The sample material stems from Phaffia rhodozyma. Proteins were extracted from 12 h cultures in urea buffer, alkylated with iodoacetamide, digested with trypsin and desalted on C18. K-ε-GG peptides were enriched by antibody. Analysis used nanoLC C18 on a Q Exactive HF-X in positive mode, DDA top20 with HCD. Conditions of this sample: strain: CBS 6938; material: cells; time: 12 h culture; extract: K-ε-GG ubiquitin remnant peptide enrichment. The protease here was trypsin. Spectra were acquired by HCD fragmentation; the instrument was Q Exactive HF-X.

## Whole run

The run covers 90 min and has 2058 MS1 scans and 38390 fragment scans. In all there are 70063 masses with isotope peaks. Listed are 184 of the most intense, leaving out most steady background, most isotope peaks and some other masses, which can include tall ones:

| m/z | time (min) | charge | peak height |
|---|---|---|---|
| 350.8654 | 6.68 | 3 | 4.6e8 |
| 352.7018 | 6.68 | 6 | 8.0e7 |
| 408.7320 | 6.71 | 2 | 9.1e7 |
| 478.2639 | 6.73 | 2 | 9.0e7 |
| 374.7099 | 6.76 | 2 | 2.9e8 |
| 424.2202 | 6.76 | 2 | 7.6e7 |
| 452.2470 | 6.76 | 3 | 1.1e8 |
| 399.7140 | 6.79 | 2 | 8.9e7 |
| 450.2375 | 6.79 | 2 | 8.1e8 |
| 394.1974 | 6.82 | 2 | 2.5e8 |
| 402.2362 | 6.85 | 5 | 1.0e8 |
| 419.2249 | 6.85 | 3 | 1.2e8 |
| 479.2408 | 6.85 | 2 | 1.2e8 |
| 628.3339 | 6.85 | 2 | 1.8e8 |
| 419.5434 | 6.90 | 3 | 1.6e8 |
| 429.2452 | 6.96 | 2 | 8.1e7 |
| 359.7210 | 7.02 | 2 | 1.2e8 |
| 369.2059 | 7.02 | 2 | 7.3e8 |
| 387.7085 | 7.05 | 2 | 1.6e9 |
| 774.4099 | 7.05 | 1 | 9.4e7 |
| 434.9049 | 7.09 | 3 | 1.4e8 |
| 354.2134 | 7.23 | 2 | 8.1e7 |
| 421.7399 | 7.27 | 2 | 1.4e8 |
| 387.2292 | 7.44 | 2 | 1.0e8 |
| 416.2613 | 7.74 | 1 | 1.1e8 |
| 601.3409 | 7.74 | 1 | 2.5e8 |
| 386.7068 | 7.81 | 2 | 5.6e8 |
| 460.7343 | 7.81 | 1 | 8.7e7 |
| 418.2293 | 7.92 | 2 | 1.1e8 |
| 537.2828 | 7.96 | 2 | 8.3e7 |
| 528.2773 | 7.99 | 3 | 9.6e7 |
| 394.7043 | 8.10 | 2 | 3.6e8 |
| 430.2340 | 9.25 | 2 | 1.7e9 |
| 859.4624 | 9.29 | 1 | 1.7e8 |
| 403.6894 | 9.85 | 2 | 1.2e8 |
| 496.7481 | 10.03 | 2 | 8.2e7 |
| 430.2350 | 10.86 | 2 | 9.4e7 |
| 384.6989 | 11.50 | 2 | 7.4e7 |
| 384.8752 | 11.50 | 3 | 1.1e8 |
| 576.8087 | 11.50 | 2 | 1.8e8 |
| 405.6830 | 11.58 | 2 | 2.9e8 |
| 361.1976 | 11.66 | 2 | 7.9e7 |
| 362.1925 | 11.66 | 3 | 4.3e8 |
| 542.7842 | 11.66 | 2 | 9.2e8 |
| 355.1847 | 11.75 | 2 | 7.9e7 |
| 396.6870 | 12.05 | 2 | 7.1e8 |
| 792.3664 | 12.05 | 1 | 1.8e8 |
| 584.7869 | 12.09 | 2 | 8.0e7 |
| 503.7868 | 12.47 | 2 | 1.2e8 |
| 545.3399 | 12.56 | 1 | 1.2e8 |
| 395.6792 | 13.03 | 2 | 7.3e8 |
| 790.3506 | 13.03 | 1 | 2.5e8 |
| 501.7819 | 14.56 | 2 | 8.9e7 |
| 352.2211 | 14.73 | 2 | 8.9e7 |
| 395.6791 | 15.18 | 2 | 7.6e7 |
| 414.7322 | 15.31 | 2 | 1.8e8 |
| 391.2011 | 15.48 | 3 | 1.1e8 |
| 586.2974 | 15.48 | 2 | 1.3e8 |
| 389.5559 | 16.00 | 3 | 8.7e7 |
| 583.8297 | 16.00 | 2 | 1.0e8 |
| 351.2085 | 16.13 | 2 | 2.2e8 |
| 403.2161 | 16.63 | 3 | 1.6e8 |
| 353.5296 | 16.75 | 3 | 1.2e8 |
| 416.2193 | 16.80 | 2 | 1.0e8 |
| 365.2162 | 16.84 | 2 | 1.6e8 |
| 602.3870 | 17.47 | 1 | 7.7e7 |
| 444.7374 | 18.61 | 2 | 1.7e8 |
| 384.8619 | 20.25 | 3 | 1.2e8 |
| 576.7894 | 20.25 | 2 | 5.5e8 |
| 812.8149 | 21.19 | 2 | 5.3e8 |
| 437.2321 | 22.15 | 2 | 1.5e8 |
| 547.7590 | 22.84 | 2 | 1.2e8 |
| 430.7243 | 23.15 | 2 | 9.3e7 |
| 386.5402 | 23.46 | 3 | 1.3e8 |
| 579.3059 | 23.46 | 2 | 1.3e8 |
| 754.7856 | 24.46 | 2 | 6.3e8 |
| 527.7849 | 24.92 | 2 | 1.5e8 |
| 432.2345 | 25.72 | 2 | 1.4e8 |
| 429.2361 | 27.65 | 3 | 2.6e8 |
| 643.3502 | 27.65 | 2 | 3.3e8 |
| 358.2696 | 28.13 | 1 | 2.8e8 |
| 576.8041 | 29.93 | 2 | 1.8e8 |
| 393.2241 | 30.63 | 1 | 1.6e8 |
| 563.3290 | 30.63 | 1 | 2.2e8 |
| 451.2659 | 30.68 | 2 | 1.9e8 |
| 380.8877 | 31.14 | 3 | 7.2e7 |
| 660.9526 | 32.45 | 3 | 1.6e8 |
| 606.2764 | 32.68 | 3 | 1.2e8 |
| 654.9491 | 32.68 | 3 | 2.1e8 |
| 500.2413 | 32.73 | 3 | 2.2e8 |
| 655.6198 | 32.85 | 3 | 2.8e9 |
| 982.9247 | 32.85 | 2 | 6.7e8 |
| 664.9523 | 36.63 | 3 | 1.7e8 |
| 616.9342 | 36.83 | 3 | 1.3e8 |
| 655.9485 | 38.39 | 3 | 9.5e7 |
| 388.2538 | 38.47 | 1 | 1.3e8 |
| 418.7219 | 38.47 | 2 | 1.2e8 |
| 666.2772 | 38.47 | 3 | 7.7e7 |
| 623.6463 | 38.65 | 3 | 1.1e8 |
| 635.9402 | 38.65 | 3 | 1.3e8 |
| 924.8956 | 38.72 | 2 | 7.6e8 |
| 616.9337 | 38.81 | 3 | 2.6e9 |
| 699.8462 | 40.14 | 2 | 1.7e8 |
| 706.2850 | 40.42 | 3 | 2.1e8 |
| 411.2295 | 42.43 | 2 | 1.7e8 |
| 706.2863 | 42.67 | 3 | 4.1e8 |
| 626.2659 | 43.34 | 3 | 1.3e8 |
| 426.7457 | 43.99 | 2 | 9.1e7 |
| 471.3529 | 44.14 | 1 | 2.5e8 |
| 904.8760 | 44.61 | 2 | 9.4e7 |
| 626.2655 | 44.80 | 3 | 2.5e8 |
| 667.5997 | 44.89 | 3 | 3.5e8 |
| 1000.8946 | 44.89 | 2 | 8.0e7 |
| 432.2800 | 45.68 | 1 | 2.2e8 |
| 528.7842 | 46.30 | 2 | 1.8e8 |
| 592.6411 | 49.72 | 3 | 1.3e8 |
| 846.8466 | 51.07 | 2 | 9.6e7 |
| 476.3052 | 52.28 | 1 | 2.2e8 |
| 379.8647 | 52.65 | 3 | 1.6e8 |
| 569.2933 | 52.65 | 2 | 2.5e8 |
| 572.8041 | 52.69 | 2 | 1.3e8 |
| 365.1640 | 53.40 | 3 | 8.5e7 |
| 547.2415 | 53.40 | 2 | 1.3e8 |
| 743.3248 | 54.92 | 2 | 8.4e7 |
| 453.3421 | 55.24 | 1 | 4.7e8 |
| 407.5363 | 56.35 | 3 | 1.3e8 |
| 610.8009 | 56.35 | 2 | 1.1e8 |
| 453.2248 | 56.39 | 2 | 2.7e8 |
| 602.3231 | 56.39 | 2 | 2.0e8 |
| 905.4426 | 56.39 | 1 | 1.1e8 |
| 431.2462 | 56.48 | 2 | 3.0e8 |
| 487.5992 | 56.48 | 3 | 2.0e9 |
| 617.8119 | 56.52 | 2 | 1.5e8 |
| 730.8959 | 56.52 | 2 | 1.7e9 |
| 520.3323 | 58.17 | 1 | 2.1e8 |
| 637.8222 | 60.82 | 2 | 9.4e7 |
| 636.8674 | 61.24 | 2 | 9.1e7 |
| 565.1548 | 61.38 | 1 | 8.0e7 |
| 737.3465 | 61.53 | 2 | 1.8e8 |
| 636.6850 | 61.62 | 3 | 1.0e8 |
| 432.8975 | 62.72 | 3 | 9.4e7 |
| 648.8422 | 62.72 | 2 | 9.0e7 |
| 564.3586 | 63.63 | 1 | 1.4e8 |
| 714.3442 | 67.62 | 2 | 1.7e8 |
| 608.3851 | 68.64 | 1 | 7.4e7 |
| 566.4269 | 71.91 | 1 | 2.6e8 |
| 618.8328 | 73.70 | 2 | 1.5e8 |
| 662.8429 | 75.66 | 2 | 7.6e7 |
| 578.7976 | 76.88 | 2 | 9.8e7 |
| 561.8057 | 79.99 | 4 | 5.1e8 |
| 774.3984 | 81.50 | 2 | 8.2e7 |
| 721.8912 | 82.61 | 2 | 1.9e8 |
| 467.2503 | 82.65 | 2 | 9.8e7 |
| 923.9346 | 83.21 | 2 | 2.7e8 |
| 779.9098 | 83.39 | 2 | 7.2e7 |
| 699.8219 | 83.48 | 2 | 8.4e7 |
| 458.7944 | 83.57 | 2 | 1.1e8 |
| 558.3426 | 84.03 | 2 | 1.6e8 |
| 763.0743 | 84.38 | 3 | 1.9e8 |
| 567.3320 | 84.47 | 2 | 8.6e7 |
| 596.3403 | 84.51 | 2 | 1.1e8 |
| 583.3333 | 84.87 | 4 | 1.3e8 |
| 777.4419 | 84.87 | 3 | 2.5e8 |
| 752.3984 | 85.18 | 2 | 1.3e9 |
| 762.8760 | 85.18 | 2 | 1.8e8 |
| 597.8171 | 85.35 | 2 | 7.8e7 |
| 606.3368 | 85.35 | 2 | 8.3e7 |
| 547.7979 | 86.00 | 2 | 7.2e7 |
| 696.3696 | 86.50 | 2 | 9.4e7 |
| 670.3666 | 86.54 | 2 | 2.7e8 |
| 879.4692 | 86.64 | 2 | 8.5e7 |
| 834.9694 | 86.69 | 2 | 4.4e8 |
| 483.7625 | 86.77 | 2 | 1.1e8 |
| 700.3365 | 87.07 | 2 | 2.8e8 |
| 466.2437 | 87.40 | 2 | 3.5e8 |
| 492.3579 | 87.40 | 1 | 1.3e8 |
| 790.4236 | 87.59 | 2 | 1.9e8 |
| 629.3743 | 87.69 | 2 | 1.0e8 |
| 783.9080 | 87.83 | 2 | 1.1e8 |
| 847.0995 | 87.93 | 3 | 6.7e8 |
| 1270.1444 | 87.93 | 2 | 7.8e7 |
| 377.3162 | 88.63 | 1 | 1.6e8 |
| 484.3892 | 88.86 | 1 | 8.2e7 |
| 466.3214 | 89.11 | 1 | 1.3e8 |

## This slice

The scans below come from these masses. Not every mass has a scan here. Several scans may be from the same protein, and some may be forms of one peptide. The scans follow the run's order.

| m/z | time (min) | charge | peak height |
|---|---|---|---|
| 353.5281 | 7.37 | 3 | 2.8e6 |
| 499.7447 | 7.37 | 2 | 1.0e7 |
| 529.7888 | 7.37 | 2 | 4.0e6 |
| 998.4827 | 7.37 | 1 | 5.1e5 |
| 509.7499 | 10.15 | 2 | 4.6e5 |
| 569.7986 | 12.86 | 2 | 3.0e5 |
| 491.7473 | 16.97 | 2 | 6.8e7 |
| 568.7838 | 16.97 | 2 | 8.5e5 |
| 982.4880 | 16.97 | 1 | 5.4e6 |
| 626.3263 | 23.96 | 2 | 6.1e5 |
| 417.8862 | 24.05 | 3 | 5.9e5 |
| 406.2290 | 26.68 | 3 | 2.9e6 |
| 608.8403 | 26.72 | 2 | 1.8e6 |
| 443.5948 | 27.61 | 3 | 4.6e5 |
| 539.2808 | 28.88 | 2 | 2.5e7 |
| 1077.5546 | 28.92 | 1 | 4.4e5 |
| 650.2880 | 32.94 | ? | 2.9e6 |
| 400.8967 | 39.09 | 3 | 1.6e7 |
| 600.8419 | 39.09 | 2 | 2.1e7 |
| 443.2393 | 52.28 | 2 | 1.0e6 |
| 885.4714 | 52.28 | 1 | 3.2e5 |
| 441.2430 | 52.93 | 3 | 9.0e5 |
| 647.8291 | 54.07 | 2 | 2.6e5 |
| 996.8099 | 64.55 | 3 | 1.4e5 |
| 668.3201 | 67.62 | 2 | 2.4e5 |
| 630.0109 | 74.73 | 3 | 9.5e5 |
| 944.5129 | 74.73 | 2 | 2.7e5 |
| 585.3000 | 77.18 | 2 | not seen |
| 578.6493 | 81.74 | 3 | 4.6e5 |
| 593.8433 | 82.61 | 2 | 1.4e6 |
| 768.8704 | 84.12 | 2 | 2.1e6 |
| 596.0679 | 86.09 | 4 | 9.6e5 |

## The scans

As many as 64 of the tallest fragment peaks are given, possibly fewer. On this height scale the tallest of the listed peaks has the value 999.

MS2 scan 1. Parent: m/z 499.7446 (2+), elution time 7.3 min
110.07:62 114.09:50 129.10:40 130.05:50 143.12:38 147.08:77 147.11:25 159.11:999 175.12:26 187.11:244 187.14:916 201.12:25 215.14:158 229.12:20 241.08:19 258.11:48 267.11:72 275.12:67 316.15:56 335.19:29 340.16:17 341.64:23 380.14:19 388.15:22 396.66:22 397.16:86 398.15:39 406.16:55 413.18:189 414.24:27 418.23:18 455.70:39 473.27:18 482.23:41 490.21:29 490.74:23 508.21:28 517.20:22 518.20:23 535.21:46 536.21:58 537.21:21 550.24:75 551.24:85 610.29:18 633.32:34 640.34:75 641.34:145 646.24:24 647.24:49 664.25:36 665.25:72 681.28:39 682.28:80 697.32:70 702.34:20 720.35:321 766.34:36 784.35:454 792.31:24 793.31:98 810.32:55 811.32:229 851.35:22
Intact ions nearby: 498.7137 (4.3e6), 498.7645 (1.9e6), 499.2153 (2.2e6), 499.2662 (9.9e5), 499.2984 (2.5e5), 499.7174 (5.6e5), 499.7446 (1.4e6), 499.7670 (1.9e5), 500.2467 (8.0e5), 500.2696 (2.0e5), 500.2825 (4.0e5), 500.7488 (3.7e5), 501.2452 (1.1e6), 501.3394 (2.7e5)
Peak identities: y_1 +K (147.11); y_3 +ST (335.19); y_4 +M[Oxidation] (482.23); y_5 +Q (610.29); y_6 +S (697.32); y_7 +S (784.35); b_2 +TL (215.14); y_1-H2O (129.10); y_4-CH4SO (418.23); y_6-CH4SO (633.32); y_6-H2O^2+ (340.16); y_7-CH4SO (720.35); y_7-H2O (766.34); a_2 (187.14); parent-H2O^2+ (490.74)
Proposed peptide: TLSSQM[Oxidation]STK
Reliability: very strong, 99%
Protein: non-chaperonin molecular chaperone ATPase (A0A0F7SXV6, Phaffia rhodozyma)

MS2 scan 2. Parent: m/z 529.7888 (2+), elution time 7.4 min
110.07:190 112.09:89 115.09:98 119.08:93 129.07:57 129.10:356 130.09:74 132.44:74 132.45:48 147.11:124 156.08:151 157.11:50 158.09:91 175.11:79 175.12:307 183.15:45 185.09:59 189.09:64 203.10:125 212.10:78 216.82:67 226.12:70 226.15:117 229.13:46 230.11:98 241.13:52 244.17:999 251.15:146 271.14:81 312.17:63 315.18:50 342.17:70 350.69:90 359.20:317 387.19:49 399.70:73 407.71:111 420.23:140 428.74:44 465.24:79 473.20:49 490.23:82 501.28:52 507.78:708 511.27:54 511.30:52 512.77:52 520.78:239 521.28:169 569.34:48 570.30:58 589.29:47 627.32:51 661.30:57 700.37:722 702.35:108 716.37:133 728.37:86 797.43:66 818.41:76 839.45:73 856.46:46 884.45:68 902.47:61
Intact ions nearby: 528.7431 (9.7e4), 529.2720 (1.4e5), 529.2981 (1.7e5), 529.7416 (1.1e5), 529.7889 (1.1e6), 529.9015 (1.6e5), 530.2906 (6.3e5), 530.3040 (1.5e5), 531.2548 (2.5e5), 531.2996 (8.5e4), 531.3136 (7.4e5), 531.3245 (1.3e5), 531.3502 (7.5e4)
Peak identities: y_1 +R (175.12); y_5 (490.23); y_7 +PI (700.37); y_7^2+ (350.69); y_8^2+ +R (428.74); b_2 +TT (203.10); b_3 +R (359.20); b_5 +PI (569.34); b_8 +GGN (797.43); b_9 +S (884.45); y_1-H2O (157.11); y_1-NH3 (158.09); y_8-NH3 (839.45); y_8-NH3^2+ (420.23); b_2-H2O (185.09); b_3-NH3 (342.17); a_2 (175.11); a_9 (856.46); parent-H2O^2+ (520.78); parent-NH3^2+ (521.28); imm(R-NH3) (112.09)
Proposed peptide: TTRPIGGNSR
Reliability: very strong, 99%
Protein: ubiquitinyl hydrolase 1 (A0A0F7SQW2, Phaffia rhodozyma)

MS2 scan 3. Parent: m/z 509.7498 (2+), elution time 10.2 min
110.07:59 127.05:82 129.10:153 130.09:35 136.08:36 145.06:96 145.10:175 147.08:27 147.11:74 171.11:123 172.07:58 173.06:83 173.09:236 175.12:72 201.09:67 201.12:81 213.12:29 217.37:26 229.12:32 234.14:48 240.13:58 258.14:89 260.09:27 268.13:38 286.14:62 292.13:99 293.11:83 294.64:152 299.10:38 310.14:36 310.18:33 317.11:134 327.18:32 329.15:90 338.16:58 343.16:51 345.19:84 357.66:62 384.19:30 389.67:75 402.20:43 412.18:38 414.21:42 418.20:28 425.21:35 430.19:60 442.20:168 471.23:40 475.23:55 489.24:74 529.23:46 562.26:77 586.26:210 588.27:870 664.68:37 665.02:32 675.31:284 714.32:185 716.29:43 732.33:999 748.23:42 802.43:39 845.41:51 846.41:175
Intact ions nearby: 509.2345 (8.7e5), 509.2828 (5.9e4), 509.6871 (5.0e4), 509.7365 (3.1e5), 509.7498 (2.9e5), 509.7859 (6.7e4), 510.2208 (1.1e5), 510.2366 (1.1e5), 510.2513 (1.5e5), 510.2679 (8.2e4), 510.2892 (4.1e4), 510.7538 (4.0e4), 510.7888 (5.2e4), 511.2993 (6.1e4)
Peak identities: y_1 +R (175.12); y_3 +NE (418.20); y_5 +GS (562.26); y_8 +LGN (846.41); b_2 +TA (173.09); y_7-NH3 (716.29); a_2 (145.10)
Proposed peptide: TALGNGSNER
Reliability: weak, 55%
Protein: ubiquitinyl hydrolase 1 (A0A0F7SQW2, Phaffia rhodozyma), if the peptide is right

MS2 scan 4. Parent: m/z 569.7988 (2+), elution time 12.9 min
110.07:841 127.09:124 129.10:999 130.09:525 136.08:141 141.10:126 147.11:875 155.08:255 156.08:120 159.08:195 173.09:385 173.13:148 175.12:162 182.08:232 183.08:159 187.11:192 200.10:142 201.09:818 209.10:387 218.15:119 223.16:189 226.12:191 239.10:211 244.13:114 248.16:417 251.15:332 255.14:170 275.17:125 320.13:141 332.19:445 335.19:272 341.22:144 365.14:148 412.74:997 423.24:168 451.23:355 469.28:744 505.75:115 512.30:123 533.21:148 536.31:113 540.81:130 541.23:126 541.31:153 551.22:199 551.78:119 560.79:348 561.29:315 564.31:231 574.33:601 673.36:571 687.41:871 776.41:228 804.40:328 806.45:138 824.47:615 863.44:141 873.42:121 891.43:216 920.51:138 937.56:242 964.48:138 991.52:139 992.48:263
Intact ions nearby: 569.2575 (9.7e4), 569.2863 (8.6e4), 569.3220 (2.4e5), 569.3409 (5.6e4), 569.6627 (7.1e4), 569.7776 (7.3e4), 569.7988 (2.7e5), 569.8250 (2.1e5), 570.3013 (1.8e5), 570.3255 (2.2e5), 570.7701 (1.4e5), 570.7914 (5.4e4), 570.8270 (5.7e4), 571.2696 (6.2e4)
Peak identities: y_1 +K (147.11); y_2 +T (248.16); y_3 +S (335.19); b_6 (673.36); b_7 +M (804.40); b_8 +S (891.43); b_9 +T (992.48); y_1-H2O (129.10); y_1-NH3 (130.09); y_9-H2O (964.48); b_8-H2O (873.42); a_7 (776.41); a_8 (863.44); parent-H2O^2+ (560.79); parent-NH3^2+ (561.29)
Proposed peptide: RTLSSQMSTK
Reliability: strong, 90%
Protein: non-chaperonin molecular chaperone ATPase (A0A0F7SXV6, Phaffia rhodozyma)

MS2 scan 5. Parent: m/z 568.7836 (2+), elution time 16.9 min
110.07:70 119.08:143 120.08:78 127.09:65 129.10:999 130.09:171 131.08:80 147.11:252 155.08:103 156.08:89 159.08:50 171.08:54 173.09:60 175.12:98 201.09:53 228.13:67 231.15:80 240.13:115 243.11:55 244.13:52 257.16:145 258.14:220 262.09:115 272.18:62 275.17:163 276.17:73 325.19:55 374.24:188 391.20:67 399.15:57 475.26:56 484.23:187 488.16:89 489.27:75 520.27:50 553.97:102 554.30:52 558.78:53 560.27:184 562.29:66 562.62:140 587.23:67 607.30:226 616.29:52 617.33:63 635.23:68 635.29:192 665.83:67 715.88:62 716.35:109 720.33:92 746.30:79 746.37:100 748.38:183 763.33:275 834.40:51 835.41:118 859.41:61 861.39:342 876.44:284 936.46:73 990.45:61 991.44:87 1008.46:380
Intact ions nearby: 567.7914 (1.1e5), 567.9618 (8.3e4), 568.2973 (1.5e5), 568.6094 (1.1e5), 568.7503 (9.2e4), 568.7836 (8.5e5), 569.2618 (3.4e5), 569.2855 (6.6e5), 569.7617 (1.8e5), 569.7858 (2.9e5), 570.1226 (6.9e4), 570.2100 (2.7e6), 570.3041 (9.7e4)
Peak identities: y_1 +K (147.11); y_2 +Q (275.17); y_3 +V (374.24); y_4 +D (489.27); y_5 +Q (617.33); y_6 +E (746.37); y_7 +D (861.39); y_8 +F (1008.46); b_2 +KF (276.17); b_3 +D (391.20); b_6 +EQD (763.33); b_8 +VQ (990.45); y_1-H2O (129.10); y_1-NH3 (130.09); y_2-H2O (257.16); y_2-NH3 (258.14); y_8-NH3 (991.44); b_6-NH3 (746.30); parent-NH3^2+ (560.27); internal-DEQD (488.16); imm(F) (120.08)
Proposed peptide: KFDEQDVQK
Reliability: very strong, 99%
Protein: non-chaperonin molecular chaperone ATPase (A0A0F7SXV6, Phaffia rhodozyma)
Probable co-eluting peptide: TC[Carbamidomethyl]QLC[Carbamidomethyl]QTAR (2+, m/z 569.26): y_1 (175.12); b_2 (262.09); y_4 (475.26); y_5 (635.29); y_6 (748.38); y_7 (876.44)

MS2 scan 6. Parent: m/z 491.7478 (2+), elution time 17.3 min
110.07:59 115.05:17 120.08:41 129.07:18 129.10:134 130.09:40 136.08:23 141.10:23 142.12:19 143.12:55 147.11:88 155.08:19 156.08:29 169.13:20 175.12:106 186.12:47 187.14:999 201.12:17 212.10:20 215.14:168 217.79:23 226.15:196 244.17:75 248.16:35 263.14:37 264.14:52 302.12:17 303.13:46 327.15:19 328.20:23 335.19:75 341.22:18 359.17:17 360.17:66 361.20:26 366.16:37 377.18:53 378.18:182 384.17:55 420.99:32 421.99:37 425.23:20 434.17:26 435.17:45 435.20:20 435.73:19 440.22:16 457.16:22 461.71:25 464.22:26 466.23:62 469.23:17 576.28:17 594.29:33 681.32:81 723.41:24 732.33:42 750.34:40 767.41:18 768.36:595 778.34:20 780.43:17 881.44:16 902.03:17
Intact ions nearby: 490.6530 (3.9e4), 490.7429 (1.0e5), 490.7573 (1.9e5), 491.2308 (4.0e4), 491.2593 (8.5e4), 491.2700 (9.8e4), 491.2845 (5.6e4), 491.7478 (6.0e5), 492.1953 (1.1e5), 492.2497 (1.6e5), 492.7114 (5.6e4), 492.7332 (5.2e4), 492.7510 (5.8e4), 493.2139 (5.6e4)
Against scan 1, this peptide measures about 15.99 Da lighter. Recurring here: scan 1's b_2, y_1 and y_3. Moved by the same mass: scan 1's y_4 to 466.23, y_5 to 594.29, y_6 to 681.32, y_7 to 768.36.
Peak identities: y_1 +K (147.11); y_2 +T (248.16); y_3 +S (335.19); y_4 +M (466.23); y_5 +Q (594.29); y_6 +S (681.32); y_7 +S (768.36); y_8 +L (881.44); b_2 +TL (215.14); y_1-H2O (129.10); y_1-NH3 (130.09); y_5-H2O (576.28); y_7-H2O (750.34); a_2 (187.14); internal-LS (201.12); internal-SSQ (303.13); internal-SSQM (434.17)
Proposed peptide: TLSSQMSTK
Reliability: very strong, 99%
Protein: non-chaperonin molecular chaperone ATPase (A0A0F7SXV6, Phaffia rhodozyma)

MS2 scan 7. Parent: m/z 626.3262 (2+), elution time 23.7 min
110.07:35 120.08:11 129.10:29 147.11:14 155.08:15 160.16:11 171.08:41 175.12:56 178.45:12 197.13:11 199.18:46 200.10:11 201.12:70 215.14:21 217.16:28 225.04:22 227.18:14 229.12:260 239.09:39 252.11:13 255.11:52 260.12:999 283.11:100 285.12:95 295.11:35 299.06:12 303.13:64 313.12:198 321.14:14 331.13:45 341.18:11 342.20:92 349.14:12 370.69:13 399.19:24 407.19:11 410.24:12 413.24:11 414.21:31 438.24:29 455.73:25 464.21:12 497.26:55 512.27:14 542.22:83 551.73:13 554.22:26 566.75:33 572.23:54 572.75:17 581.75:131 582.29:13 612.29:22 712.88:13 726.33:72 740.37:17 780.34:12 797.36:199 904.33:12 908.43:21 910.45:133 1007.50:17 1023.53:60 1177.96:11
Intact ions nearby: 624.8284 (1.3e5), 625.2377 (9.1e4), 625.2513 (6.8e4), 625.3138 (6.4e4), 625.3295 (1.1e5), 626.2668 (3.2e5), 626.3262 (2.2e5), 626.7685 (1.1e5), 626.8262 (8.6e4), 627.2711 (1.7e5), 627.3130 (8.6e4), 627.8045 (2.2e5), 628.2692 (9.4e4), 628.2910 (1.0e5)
Peak identities: y_1 +R (175.12); y_4 +QGH (497.26); y_5 +D (612.29); y_6 +N (726.33); y_7 +A (797.36); y_7^2+ (399.19); y_8 +I (910.45); y_8^2+ (455.73); y_9 +I (1023.53); y_9^2+ (512.27); b_2 +VE (229.12); b_3 +I (342.20); y_7-NH3 (780.34); a_2 (201.12); imm(H) (110.07)
Proposed peptide: VEIIANDQGHR
Reliability: very strong, 99%
Protein: non-chaperonin molecular chaperone ATPase (A0A0F7SXV6, Phaffia rhodozyma)

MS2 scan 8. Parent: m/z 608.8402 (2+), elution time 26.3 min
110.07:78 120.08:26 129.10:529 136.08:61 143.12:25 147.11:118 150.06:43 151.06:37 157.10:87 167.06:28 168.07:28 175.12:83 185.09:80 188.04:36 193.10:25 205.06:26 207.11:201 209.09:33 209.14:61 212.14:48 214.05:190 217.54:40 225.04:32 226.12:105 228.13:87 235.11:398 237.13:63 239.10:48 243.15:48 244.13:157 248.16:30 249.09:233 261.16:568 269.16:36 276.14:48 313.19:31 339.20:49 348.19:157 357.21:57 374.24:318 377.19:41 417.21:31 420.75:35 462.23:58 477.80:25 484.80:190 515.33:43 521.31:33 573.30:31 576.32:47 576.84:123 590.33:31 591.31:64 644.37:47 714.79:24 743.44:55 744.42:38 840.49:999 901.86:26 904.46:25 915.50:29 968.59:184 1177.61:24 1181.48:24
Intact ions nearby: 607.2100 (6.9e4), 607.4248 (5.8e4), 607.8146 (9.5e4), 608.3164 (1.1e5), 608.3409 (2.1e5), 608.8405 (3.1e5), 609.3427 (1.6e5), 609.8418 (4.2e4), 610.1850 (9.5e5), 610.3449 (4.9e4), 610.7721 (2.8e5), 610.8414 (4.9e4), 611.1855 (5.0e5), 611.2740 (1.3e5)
Peak identities: y_1 +R (175.12); y_4 +QVL (515.33); y_5 +E (644.37); y_6 +V (743.44); y_7 +P (840.49); y_7^2+ (420.75); y_8 +K (968.59); y_8^2+ (484.80); b_2 +TM[Oxidation] (249.09); b_3 +K (377.19); b_5 +PV (573.30); b_2-CH4SO (185.09); b_3-CH4SO (313.19); parent-CH4SO^2+ (576.84)
Proposed peptide: TM[Oxidation]KPVEQVLR
Reliability: very strong, 99%
Protein: non-chaperonin molecular chaperone ATPase (A0A0F7SXV6, Phaffia rhodozyma)

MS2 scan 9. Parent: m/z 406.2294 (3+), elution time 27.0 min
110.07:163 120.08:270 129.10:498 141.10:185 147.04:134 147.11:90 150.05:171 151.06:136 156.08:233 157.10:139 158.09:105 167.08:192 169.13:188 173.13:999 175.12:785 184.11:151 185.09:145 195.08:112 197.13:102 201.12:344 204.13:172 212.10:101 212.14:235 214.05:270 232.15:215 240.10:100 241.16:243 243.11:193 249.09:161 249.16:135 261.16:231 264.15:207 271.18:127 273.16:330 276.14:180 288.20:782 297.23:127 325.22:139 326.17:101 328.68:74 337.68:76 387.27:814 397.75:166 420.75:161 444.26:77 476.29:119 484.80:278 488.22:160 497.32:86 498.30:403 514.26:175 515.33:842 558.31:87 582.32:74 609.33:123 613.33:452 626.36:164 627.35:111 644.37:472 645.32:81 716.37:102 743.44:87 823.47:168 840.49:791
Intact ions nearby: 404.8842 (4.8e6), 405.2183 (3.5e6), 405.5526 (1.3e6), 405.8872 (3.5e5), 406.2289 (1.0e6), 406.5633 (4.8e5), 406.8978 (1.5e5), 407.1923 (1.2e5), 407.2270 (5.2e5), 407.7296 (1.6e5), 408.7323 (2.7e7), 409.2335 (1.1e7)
Same neutral mass as scan 8, in a different charge state. Shared peaks include that scan's b_2, y_1, y_4, y_5, y_6, y_7, y_7^2+ and y_8^2+.
Peak identities: y_1 +R (175.12); y_2 +L (288.20); y_3 +V (387.27); y_4 +Q (515.33); y_5 +E (644.37); y_6 +V (743.44); y_7 +P (840.49); y_7^2+ (420.75); y_8^2+ +K (484.80); y_9^2+ +M[Oxidation] (558.31); b_2 +TM[Oxidation] (249.09); y_1-NH3 (158.09); y_2-NH3 (271.18); y_4-H2O (497.32); y_4-NH3 (498.30); y_5-H2O (626.36); y_5-NH3 (627.35); y_7-NH3 (823.47); y_8-NH3^2+ (476.29); b_2-CH4SO (185.09); internal-PV-CO (169.13); internal-PV (197.13); internal-M[Oxidation]K (276.14); internal-KPV (325.22); internal-PVE (326.17)
Proposed peptide: TM[Oxidation]KPVEQVLR
Reliability: very strong, 99%
Protein: non-chaperonin molecular chaperone ATPase (A0A0F7SXV6, Phaffia rhodozyma)

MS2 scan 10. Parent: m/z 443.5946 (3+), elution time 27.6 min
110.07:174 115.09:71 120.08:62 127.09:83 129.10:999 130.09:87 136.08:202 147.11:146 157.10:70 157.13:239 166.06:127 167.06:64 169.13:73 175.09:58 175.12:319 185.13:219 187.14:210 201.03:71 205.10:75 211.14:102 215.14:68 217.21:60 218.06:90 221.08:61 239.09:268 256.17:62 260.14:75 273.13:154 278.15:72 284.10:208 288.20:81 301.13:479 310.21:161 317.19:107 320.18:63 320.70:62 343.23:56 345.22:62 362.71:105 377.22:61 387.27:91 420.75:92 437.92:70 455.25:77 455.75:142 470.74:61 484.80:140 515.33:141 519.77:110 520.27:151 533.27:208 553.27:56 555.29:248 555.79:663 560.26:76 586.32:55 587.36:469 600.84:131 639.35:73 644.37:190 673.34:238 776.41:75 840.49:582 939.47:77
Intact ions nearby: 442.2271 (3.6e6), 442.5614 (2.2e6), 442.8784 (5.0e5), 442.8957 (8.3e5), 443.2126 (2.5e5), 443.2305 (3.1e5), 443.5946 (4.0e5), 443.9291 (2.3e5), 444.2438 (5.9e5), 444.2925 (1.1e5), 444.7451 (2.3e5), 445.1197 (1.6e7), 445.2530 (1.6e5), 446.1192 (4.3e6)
Against scan 9, the neutral mass is about 112.10 Da heavier. The peaks in common include that scan's y_1, y_2, y_3, y_4, y_5, y_7, y_7^2+ and y_8^2+.
Peak identities: y_1 +R (175.12); y_2 +L (288.20); y_3 +V (387.27); y_4 +Q (515.33); y_5 +E (644.37); y_7 +PV (840.49); y_7^2+ (420.75); y_8^2+ +K (484.80); y_10^2+ +TM (600.84); parent-NH3^3+ (437.92)
Proposed peptide: KTMKPVEQVLR
Reliability: very strong, 99%
Protein: non-chaperonin molecular chaperone ATPase (A0A0F7SXV6, Phaffia rhodozyma)

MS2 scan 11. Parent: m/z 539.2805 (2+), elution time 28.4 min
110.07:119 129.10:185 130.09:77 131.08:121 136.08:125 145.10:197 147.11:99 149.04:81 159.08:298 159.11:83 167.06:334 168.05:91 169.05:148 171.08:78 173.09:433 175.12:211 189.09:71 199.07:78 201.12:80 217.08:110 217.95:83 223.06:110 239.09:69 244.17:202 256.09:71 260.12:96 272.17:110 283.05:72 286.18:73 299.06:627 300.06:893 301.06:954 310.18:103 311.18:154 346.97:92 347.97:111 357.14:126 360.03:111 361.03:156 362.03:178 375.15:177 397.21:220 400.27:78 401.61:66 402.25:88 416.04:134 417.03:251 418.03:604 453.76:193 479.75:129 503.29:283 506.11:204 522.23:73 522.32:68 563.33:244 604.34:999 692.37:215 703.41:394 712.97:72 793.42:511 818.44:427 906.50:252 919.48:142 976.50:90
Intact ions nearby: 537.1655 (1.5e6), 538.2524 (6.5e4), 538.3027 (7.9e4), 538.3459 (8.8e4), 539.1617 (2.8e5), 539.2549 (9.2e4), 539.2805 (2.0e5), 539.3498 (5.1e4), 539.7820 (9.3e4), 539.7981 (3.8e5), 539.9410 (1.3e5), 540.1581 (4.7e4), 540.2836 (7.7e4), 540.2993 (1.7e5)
Peak identities: y_1 +R (175.12); y_3 +NL (402.25); y_4 +T (503.29); y_5 +T (604.34); y_6 +V (703.41); y_7 +D (818.44); y_8 +T (919.48); y_9 +G (976.50); b_2 +TG (159.08); b_3 +T (260.12); b_4 +D (375.15); y_9-H2O^2+ (479.75); b_4-H2O (357.14); a_2 (131.08)
Proposed peptide: TGTDVTTNLR
Reliability: very strong, 99%
Protein: non-chaperonin molecular chaperone ATPase (A0A0F7SXV6, Phaffia rhodozyma)

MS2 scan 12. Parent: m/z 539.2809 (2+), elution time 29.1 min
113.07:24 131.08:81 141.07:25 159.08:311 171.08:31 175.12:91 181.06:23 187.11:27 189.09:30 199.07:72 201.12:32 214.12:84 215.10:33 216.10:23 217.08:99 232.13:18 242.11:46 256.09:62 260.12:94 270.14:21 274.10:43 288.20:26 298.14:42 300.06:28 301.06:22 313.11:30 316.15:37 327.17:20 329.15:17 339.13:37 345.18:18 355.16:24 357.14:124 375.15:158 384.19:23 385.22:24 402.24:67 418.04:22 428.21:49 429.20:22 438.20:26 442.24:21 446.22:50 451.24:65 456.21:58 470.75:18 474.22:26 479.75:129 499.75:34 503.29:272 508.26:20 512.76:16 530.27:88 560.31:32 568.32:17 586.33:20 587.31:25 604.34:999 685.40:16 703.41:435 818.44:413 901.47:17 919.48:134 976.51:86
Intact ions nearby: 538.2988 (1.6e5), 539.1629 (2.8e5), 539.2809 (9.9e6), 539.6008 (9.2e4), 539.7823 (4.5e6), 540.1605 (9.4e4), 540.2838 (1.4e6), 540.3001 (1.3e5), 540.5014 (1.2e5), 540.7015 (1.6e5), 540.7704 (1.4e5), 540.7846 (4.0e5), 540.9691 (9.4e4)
The same precursor as scan 11. Recurring here: that scan's y_1, y_3, y_4, y_5, y_6, y_7, y_8 and y_9.
Peak identities: y_1 +R (175.12); y_2 +L (288.20); y_3 +N (402.24); y_4 +T (503.29); y_5 +T (604.34); y_6 +V (703.41); y_7 +D (818.44); y_8 +T (919.48); y_9 +G (976.51); b_2 +TG (159.08); b_3 +T (260.12); b_4 +D (375.15); b_5 +V (474.22); y_3-NH3 (385.22); y_5-H2O (586.33); y_5-NH3 (587.31); y_6-H2O (685.40); y_8-H2O (901.47); y_8-H2O^2+ (451.24); y_9-H2O^2+ (479.75); b_2-H2O (141.07); b_3-H2O (242.11); b_4-H2O (357.14); b_5-H2O (456.21); a_2 (131.08); a_3 (232.13); a_5 (446.22); parent-H2O^2+ (530.27); internal-DV-CO (187.11); internal-TD-CO (189.09); internal-TD-H2O (199.07); internal-VT (201.12); internal-DV (215.10); internal-TN (216.10); internal-TD (217.08); internal-GTD-H2O (256.09); internal-GTD (274.10); internal-TDV-H2O (298.14); internal-TDV (316.15)
Proposed peptide: TGTDVTTNLR
Reliability: very strong, 99%
Protein: non-chaperonin molecular chaperone ATPase (A0A0F7SXV6, Phaffia rhodozyma)

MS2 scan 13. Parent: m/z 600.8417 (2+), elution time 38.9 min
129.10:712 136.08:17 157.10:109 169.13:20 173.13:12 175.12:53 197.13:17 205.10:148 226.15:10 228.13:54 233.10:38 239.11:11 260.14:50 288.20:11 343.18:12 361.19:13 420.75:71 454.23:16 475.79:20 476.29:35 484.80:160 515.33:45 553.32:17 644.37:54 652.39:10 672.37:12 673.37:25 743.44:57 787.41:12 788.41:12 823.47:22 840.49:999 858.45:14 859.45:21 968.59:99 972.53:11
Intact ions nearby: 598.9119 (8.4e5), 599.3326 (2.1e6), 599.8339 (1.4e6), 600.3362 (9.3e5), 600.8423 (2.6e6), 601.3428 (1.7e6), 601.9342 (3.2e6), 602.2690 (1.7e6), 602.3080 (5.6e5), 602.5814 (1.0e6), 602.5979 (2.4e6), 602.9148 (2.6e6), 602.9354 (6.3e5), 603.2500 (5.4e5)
Relative to scan 8, this peptide measures about 16.00 Da lighter. Shared peaks include that scan's y_1, y_4, y_5, y_6, y_7, y_7^2+, y_8 and y_8^2+. Moved by the same mass: scan 8's b_2 to 233.10, b_3 to 361.19.
Peak identities: y_1 +R (175.12); y_2 +L (288.20); y_4 +QV (515.33); y_5 +E (644.37); y_6 +V (743.44); y_7 +P (840.49); y_7^2+ (420.75); y_8 +K (968.59); y_8^2+ (484.80); b_2 +TM (233.10); b_3 +K (361.19); y_7-NH3 (823.47); y_8-H2O^2+ (475.79); y_8-NH3^2+ (476.29); b_3-H2O (343.18); a_2 (205.10); internal-PV-CO (169.13); internal-PV (197.13); internal-KP (226.15); internal-QV (228.13); internal-MK (260.14); internal-PVEQ (454.23)
Proposed peptide: TMKPVEQVLR
Reliability: very strong, 99%
Protein: non-chaperonin molecular chaperone ATPase (A0A0F7SXV6, Phaffia rhodozyma)

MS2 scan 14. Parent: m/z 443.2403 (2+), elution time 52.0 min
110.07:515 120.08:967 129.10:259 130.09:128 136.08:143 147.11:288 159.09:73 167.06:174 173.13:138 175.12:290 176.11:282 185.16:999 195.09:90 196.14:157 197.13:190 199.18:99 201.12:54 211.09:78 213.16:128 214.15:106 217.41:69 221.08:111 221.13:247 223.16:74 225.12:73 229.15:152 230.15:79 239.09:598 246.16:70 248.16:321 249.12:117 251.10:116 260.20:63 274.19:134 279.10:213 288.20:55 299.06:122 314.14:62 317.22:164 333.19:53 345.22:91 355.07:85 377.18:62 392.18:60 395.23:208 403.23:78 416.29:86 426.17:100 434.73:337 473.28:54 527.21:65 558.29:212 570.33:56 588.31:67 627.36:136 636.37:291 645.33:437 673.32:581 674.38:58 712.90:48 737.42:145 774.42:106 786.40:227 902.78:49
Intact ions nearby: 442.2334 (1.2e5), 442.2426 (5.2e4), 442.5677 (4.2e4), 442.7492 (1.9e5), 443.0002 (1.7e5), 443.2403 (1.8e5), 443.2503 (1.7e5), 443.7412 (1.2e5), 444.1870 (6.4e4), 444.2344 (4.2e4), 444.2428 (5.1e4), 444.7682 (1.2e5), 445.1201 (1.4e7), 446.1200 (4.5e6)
Peak identities: y_1 +K (147.11); y_2 +T (248.16); y_3 +F (395.23); y_4 +Y (558.29); y_5 +D (673.32); y_6 +I (786.40); b_2 +VI (213.16); y_1-H2O (129.10); y_1-NH3 (130.09); y_2-H2O (230.15); a_2 (185.16); internal-IDY (392.18); internal-DYF (426.17); internal-DYFT (527.21); imm(F) (120.08); imm(Y) (136.08)
Proposed peptide: VIDYFTK
Reliability: very strong, 99%
Protein: non-chaperonin molecular chaperone ATPase (A0A0F7SXV6, Phaffia rhodozyma)

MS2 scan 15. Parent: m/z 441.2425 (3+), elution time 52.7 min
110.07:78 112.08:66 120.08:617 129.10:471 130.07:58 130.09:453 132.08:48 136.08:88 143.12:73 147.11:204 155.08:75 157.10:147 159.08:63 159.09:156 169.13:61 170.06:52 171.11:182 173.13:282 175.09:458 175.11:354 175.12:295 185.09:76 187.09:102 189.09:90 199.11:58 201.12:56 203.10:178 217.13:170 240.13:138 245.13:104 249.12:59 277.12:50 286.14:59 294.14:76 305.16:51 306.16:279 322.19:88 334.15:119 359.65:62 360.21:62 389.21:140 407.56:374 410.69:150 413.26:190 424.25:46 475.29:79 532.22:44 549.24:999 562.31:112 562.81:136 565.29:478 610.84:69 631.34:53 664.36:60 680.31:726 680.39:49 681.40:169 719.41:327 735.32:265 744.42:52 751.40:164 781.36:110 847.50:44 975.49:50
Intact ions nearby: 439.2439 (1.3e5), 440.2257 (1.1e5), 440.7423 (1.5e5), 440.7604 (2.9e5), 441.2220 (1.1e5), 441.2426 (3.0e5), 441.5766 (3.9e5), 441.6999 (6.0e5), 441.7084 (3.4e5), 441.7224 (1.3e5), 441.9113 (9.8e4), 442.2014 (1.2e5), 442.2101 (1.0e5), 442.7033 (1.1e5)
Peak identities: y_1 +K (147.11); y_5 (475.29); y_7 +PF (719.41); y_7^2+ (360.21); y_8 +K (847.50); y_8^2+ (424.25); y_10^2+ +FE (562.31); y_11^2+ +P (610.84); y_11^3+ (407.56); b_2 +TP (199.11); y_1-H2O (129.10); y_1-NH3 (130.09); a_2 (171.11); imm(F) (120.08); y_10^2+ 13C (562.81)
Proposed peptide: TPFEKPFSAAVK
Reliability: very strong, 99%
Protein: ubiquitinyl hydrolase 1 (A0A0F7SQW2, Phaffia rhodozyma)

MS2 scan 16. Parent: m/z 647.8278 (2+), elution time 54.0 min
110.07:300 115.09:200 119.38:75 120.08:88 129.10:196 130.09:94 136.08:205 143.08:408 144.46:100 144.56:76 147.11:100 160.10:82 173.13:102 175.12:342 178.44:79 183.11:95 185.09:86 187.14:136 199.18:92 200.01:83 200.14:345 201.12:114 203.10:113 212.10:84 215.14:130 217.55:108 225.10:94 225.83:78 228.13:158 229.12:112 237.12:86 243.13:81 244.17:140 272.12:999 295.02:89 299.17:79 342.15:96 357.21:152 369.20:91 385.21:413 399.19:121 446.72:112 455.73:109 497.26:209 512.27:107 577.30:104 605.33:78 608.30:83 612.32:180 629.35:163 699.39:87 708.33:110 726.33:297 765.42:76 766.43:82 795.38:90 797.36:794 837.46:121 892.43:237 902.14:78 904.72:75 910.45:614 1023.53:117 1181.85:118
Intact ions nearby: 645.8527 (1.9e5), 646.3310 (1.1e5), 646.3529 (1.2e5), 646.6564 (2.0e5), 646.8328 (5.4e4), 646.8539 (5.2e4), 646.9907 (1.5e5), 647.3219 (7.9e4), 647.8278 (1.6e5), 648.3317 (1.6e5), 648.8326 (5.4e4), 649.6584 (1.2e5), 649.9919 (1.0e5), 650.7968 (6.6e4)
Against scan 7, the neutral mass is about 43.00 Da heavier. Recurring here: scan 7's y_4, y_6, y_7, y_7^2+, y_8, y_8^2+, y_9 and y_9^2+. Shifted by that mass: scan 7's b_2 to 272.12, b_3 to 385.21.
Peak identities: y_1 +R (175.12); y_3 +GH (369.20); y_4 +Q (497.26); y_6 +ND (726.33); y_7 +A (797.36); y_7^2+ (399.19); y_8 +I (910.45); y_8^2+ (455.73); y_9 +I (1023.53); y_9^2+ (512.27); b_1 +[Carbamyl]-V (143.08); b_2 +E (272.12); b_3 +I (385.21); y_8-H2O (892.43); y_8-H2O^2+ (446.72); a_1 (115.09); a_3 (357.21); internal-EI-CO (215.14); internal-EI (243.13); internal-IAN (299.17); imm(H) (110.07)
Proposed peptide: [Carbamyl]-VEIIANDQGHR
Reliability: strong, 85%
Protein: non-chaperonin molecular chaperone ATPase (A0A0F7SXV6, Phaffia rhodozyma)

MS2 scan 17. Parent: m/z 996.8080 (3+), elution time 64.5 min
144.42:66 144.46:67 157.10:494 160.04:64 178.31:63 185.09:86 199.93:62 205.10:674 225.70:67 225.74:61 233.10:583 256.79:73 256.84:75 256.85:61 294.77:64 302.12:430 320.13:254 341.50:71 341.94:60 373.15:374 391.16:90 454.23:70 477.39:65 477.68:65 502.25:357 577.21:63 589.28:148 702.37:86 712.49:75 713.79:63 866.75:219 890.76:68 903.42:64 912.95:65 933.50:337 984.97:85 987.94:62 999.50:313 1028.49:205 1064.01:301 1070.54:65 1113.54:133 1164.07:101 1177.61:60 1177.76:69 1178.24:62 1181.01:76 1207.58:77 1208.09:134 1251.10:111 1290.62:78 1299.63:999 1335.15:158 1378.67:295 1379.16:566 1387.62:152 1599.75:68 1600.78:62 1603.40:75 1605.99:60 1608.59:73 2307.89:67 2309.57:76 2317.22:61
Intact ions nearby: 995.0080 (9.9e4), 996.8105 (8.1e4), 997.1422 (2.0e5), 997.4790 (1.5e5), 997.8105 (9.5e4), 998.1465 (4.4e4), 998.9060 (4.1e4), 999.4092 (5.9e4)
Peak identities: y_4 (502.25); y_5 +S (589.28); y_6 +L (702.37); y_9 +PAE (999.50); y_10 +A (1070.54); y_17^2+ (912.95); y_19^2+ +GS (984.97); y_20^2+ +S (1028.49); y_21^2+ +A (1064.01); y_22^2+ +V (1113.54); y_23^2+ +T (1164.07); y_24^2+ +S (1207.58); y_25^2+ +S (1251.10); y_26^2+ +P (1299.63); y_27^2+ +A (1335.15); y_28^2+ +S (1378.67); b_2 +TM (233.10); b_3 +S (320.13); b_4 +A (391.16); y_26-H2O^2+ (1290.62); b_3-H2O (302.12); b_4-H2O (373.15); b_16-H2O (1387.62); a_2 (205.10); internal-PS-CO (157.10); internal-PS (185.09); y_24^2+ 13C (1208.09); y_28^2+ 13C (1379.16)
Proposed peptide: TMSAPSSTVASGSGPSRDELAPAELSPEEK
Reliability: very strong, 99%
Protein: ubiquitinyl hydrolase 1 (A0A0F7SQW2, Phaffia rhodozyma)

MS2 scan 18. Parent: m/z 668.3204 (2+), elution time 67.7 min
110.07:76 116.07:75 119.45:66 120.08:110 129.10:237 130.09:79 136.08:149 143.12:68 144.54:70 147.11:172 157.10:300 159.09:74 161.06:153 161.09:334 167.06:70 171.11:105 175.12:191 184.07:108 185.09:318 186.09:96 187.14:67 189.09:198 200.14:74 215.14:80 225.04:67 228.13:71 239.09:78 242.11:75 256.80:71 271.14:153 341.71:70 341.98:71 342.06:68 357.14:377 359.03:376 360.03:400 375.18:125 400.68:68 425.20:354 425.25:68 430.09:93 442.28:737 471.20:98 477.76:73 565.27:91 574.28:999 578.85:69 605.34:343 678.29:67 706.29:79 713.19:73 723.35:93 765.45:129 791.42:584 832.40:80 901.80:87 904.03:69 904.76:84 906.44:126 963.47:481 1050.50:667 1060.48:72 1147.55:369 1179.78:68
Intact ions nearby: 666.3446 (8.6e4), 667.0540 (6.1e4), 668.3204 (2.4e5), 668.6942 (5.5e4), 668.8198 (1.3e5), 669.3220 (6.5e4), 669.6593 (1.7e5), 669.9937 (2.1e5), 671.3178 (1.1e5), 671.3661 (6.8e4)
Peak identities: y_1 +R (175.12); y_4 +PGL (442.28); y_5 +Y (605.34); y_6 +W (791.42); y_7 +D (906.44); y_8 +G (963.47); y_9 +S (1050.50); y_10 +P (1147.55); y_10^2+ (574.28); b_2 +TS (189.09); y_4-NH3 (425.25); y_10-H2O^2+ (565.27); a_2 (161.09); internal-GL-CO (143.12); internal-SP-CO (157.10); internal-GL (171.11); internal-SP (185.09); internal-PSG (242.11); internal-PSGD (357.14); internal-PSGDWY (706.29); imm(Y) (136.08); imm(W) (159.09)
Proposed peptide: TSPSGDWYPGLR
Reliability: very strong, 99%
Protein: ubiquitinyl hydrolase 1 (A0A0F7SQW2, Phaffia rhodozyma)

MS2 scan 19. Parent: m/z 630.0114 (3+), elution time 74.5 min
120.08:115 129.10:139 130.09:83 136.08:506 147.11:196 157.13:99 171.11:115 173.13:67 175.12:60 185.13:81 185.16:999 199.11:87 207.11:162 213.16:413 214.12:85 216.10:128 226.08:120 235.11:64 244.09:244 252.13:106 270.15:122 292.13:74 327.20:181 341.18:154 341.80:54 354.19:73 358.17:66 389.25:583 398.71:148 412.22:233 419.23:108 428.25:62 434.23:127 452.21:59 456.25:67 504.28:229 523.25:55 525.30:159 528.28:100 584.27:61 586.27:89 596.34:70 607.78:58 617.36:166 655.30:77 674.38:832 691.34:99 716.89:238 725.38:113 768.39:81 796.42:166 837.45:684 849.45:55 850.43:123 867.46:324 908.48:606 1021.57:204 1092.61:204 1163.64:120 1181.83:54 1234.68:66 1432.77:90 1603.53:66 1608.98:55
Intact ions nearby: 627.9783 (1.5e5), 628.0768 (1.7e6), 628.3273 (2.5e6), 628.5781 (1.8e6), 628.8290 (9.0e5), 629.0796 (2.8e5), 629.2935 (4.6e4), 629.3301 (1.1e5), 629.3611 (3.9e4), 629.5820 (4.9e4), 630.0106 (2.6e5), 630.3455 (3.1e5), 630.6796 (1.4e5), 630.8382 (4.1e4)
Peak identities: y_1 +K (147.11); y_2 +K[GG] (389.25); y_3 +D (504.28); y_4 +L (617.36); y_5 +G (674.38); y_6 +Y (837.45); y_6^2+ (419.23); y_7 +A (908.48); y_8 +I (1021.57); y_9 +A (1092.61); y_10 +A (1163.64); y_11 +A (1234.68); y_13 +PT (1432.77); y_13^2+ (716.89); b_2 +IV (213.16); b_3 +N (327.20); b_4 +E (456.25); b_7 +PTA (725.38); b_8 +A (796.42); b_9 +A (867.46); y_1-H2O (129.10); y_1-NH3 (130.09); b_9-H2O (849.45); b_9-NH3 (850.43); a_2 (185.16); a_4 (428.25); internal-AI-CO (157.13); internal-GL (171.11); internal-AI (185.13); internal-PT (199.11); internal-AY-CO (207.11); internal-VN (214.12); internal-NE-CO (216.10); internal-NE-H2O (226.08); internal-AY (235.11); internal-NE (244.09); internal-PTA-H2O (252.13); internal-PTA (270.15); internal-AYG (292.13); internal-PTAA (341.18); internal-DK[GG] (358.17); internal-PTAAA (412.22); internal-PTAAAI (525.30); internal-GLDK[GG] (528.28); imm(Y) (136.08)
Proposed peptide: IVNEPTAAAIAYGLDK[GG]K
Reliability: very strong, 99%
Protein: non-chaperonin molecular chaperone ATPase (A0A0F7SXV6, Phaffia rhodozyma)

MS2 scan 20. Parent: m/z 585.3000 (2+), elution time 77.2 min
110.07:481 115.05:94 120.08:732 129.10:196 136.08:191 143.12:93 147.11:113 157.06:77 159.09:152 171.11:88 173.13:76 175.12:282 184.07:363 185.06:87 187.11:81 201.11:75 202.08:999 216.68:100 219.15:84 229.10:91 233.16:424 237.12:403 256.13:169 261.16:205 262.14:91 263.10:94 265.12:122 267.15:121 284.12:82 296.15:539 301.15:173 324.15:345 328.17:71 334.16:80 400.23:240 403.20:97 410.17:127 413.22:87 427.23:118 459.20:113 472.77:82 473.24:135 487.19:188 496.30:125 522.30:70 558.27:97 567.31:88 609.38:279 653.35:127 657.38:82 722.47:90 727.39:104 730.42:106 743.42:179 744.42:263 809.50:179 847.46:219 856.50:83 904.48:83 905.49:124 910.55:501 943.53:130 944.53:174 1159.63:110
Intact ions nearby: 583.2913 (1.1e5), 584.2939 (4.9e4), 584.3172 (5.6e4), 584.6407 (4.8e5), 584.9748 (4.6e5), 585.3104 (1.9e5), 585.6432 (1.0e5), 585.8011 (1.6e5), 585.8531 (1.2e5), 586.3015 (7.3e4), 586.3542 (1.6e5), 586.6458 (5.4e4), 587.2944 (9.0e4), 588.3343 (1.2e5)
Peak identities: nothing assigned
Proposed peptide: no confident match
Seems to contain ions of: SNVFFDVSISQKPAGR (3+, m/z 584.64): y_1 (175.12); b_2 (202.08); b_3 (301.15); y_4 (400.23); y_7 (743.42); y_8 (856.50); y_9 (943.53)

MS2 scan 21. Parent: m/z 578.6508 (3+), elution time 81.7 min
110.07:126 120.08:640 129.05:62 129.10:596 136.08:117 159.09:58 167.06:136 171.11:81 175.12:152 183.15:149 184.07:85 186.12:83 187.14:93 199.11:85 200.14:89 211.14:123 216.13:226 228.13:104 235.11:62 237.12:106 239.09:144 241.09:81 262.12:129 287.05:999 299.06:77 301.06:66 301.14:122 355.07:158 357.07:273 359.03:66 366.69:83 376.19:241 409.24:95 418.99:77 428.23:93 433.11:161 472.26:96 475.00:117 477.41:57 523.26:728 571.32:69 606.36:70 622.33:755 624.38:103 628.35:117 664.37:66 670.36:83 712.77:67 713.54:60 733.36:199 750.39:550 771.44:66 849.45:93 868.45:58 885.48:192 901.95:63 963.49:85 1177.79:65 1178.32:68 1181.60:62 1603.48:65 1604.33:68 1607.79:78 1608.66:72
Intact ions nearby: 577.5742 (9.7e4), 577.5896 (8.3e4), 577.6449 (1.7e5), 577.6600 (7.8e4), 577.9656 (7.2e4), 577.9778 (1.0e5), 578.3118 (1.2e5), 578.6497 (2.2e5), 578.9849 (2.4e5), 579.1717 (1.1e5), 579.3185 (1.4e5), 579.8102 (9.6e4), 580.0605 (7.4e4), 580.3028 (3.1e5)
Peak identities: y_1 +R (175.12); y_3 +SN (376.19); y_4 +F (523.26); y_5 +V (622.33); y_6 +Q (750.39); y_7 +V (849.45); y_8 +N (963.49); b_2 +SK (216.13); b_7 (771.44); b_8 +N (885.48); y_6-NH3 (733.36); y_6-H2O^2+ (366.69); b_2-NH3 (199.11); b_6-H2O (606.36); b_8-NH3 (868.45); internal-PI-CO (183.15); internal-VQ-CO (200.14); internal-PI (211.14); internal-VQ (228.13); internal-FS (235.11); internal-FN (262.12); internal-PTPI (409.24); internal-PIFN (472.26); internal-PIFNV (571.32); internal-PTPIFN (670.36); imm(F) (120.08)
Proposed peptide: SKPTPIFNVQVFSNR
Reliability: very strong, 99%
Protein: ubiquitinyl hydrolase 1 (A0A0F7SQW2, Phaffia rhodozyma)

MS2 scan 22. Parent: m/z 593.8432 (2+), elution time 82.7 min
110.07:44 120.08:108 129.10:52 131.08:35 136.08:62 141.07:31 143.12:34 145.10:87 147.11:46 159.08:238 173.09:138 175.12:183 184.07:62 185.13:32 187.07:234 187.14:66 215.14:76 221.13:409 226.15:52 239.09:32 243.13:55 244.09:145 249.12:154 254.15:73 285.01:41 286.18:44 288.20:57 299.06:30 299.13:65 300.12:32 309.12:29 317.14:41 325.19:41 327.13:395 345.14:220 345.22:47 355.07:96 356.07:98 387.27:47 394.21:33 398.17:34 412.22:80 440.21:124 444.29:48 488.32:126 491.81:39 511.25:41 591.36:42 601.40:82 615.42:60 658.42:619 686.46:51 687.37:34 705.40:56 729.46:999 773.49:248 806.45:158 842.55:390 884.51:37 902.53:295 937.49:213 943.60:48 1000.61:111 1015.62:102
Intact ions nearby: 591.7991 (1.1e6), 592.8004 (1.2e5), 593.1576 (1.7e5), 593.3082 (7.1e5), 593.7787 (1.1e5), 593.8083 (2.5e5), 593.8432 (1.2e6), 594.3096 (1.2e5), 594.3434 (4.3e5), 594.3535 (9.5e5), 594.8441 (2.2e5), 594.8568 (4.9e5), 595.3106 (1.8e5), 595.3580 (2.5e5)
Peak identities: y_1 +R (175.12); y_2 +L (288.20); y_3 +V (387.27); y_4 +T (488.32); y_5 +L (601.40); y_6 +G (658.42); y_7 +A (729.46); y_8 +I (842.55); y_9 +T (943.60); y_10 +G (1000.61); b_2 +DA (187.07); b_3 +G (244.09); b_4 +T (345.14); y_10-H2O^2+ (491.81); b_4-H2O (327.13); b_5-H2O (440.21); b_6-H2O (511.25); a_2 (159.08); a_4 (317.14); internal-IA (185.13); internal-TI-CO (187.14); internal-TI (215.14); internal-TIA (286.18)
Proposed peptide: DAGTIAGLTVLR
Reliability: very strong, 99%
Protein: non-chaperonin molecular chaperone ATPase (A0A0F7SXV6, Phaffia rhodozyma)
Probable co-eluting peptide: TFMTNFVVAR (2+, m/z 593.31): b_2 (249.12); y_3 (345.22); y_4 (444.29); y_5 (591.36); y_6 (705.40); y_7 (806.45); y_8 (937.49)

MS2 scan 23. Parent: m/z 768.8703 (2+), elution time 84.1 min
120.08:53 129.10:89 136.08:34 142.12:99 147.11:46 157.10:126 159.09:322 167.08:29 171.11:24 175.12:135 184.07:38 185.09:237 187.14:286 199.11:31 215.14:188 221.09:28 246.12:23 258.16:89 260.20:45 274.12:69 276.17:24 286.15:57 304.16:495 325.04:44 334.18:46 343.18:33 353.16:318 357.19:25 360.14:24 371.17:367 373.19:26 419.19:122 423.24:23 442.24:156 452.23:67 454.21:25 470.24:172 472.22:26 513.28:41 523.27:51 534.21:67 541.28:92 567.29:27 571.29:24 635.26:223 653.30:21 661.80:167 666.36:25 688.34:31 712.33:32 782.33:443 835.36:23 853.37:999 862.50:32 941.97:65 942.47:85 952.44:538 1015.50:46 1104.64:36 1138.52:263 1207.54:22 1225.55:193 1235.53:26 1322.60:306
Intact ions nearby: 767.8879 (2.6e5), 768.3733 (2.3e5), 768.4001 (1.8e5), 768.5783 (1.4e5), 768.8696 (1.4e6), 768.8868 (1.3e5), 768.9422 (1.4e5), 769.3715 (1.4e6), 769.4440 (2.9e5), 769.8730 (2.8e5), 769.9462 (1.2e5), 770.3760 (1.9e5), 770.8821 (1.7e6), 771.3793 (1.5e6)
Peak identities: y_1 +R (175.12); y_2 +E (304.16); y_3 +D (419.19); y_4 +D (534.21); y_5 +T (635.26); y_6 +F (782.33); y_7 +A (853.37); y_8 +V (952.44); y_9 +W (1138.52); y_10 +S (1225.55); y_11 +P (1322.60); y_11^2+ (661.80); y_12^2+ +T (712.33); b_2 +IT (215.14); y_2-H2O (286.15); y_7-H2O (835.36); y_10-H2O (1207.54); b_5-H2O (567.29); b_6-H2O (666.36); a_2 (187.14); internal-PS-CO (157.10); internal-PS-H2O (167.08); internal-VA (171.11); internal-PS (185.09); internal-TP (199.11); internal-SW-CO (246.12); internal-SW (274.12); internal-PSW-H2O (353.16); internal-WVA (357.19); internal-PSW (371.17); internal-SWV (373.19); internal-PSWV (470.24); internal-TPSW (472.22); internal-PSWVA (541.28); internal-PSWVAF (688.34); imm(F) (120.08); imm(W) (159.09)
Proposed peptide: ITPSWVAFTDDER
Reliability: very strong, 99%
Protein: non-chaperonin molecular chaperone ATPase (A0A0F7SXV6, Phaffia rhodozyma)

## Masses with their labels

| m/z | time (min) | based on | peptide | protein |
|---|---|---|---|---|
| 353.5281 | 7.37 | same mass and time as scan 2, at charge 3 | TTRPIGGNSR | ubiquitinyl hydrolase 1 (A0A0F7SQW2) |
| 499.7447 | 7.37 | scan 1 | TLSSQM[Oxidation]STK | non-chaperonin molecular chaperone ATPase (A0A0F7SXV6) |
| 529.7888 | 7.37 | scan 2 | TTRPIGGNSR | ubiquitinyl hydrolase 1 (A0A0F7SQW2) |
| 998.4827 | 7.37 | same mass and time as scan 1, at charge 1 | TLSSQM[Oxidation]STK | non-chaperonin molecular chaperone ATPase (A0A0F7SXV6) |
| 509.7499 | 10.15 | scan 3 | TALGNGSNER (uncertain) | ubiquitinyl hydrolase 1 (A0A0F7SQW2), if the peptide is right |
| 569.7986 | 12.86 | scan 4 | RTLSSQMSTK | non-chaperonin molecular chaperone ATPase (A0A0F7SXV6) |
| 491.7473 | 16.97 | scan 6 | TLSSQMSTK | non-chaperonin molecular chaperone ATPase (A0A0F7SXV6) |
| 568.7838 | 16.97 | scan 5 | KFDEQDVQK | non-chaperonin molecular chaperone ATPase (A0A0F7SXV6) |
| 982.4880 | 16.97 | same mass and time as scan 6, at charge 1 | TLSSQMSTK | non-chaperonin molecular chaperone ATPase (A0A0F7SXV6) |
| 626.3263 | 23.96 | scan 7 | VEIIANDQGHR | non-chaperonin molecular chaperone ATPase (A0A0F7SXV6) |
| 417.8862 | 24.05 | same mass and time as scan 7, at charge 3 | VEIIANDQGHR | non-chaperonin molecular chaperone ATPase (A0A0F7SXV6) |
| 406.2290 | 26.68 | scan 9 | TM[Oxidation]KPVEQVLR | non-chaperonin molecular chaperone ATPase (A0A0F7SXV6) |
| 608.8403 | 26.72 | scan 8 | TM[Oxidation]KPVEQVLR | non-chaperonin molecular chaperone ATPase (A0A0F7SXV6) |
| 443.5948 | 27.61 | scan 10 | KTMKPVEQVLR | non-chaperonin molecular chaperone ATPase (A0A0F7SXV6) |
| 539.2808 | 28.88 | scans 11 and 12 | TGTDVTTNLR | non-chaperonin molecular chaperone ATPase (A0A0F7SXV6) |
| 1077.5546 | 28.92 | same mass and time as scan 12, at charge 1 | TGTDVTTNLR | non-chaperonin molecular chaperone ATPase (A0A0F7SXV6) |
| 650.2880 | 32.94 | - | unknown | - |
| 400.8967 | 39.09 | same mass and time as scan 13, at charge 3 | TMKPVEQVLR | non-chaperonin molecular chaperone ATPase (A0A0F7SXV6) |
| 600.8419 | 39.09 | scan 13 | TMKPVEQVLR | non-chaperonin molecular chaperone ATPase (A0A0F7SXV6) |
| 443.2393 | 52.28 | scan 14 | VIDYFTK | non-chaperonin molecular chaperone ATPase (A0A0F7SXV6) |
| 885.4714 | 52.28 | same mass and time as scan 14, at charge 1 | VIDYFTK | non-chaperonin molecular chaperone ATPase (A0A0F7SXV6) |
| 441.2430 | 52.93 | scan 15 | TPFEKPFSAAVK | ubiquitinyl hydrolase 1 (A0A0F7SQW2) |
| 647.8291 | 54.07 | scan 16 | [Carbamyl]-VEIIANDQGHR | non-chaperonin molecular chaperone ATPase (A0A0F7SXV6) |
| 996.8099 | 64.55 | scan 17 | TMSAPSSTVASGSGPSRDELAPAELSPEEK | ubiquitinyl hydrolase 1 (A0A0F7SQW2) |
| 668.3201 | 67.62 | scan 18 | TSPSGDWYPGLR | ubiquitinyl hydrolase 1 (A0A0F7SQW2) |
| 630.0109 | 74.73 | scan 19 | IVNEPTAAAIAYGLDK[GG]K | non-chaperonin molecular chaperone ATPase (A0A0F7SXV6) |
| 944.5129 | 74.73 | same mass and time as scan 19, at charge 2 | IVNEPTAAAIAYGLDK[GG]K | non-chaperonin molecular chaperone ATPase (A0A0F7SXV6) |
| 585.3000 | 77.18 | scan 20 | unknown | - |
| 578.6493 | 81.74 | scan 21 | SKPTPIFNVQVFSNR | ubiquitinyl hydrolase 1 (A0A0F7SQW2) |
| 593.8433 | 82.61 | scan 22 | DAGTIAGLTVLR | non-chaperonin molecular chaperone ATPase (A0A0F7SXV6) |
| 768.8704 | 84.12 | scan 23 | ITPSWVAFTDDER | non-chaperonin molecular chaperone ATPase (A0A0F7SXV6) |
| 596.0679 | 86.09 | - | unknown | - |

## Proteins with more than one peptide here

- Scans 1, 4, 5, 6, 7, 8, 9, 10, 11, 12, 13, 14, 16, 19, 22 and 23: 11 peptides of non-chaperonin molecular chaperone ATPase (A0A0F7SXV6, Phaffia rhodozyma). These scans cover residues 65-88, 116-124, 199-227, 275-281, 287-296, 310-319 and 350-360 of its 661 residues.
- Scans 2, 15, 17, 18 and 21: 5 peptides of ubiquitinyl hydrolase 1 (A0A0F7SQW2, Phaffia rhodozyma). These scans cover residues 69-98, 235-246, 838-852, 1126-1135 and 1173-1184 of its 1370 residues. Scan 3 may belong here too.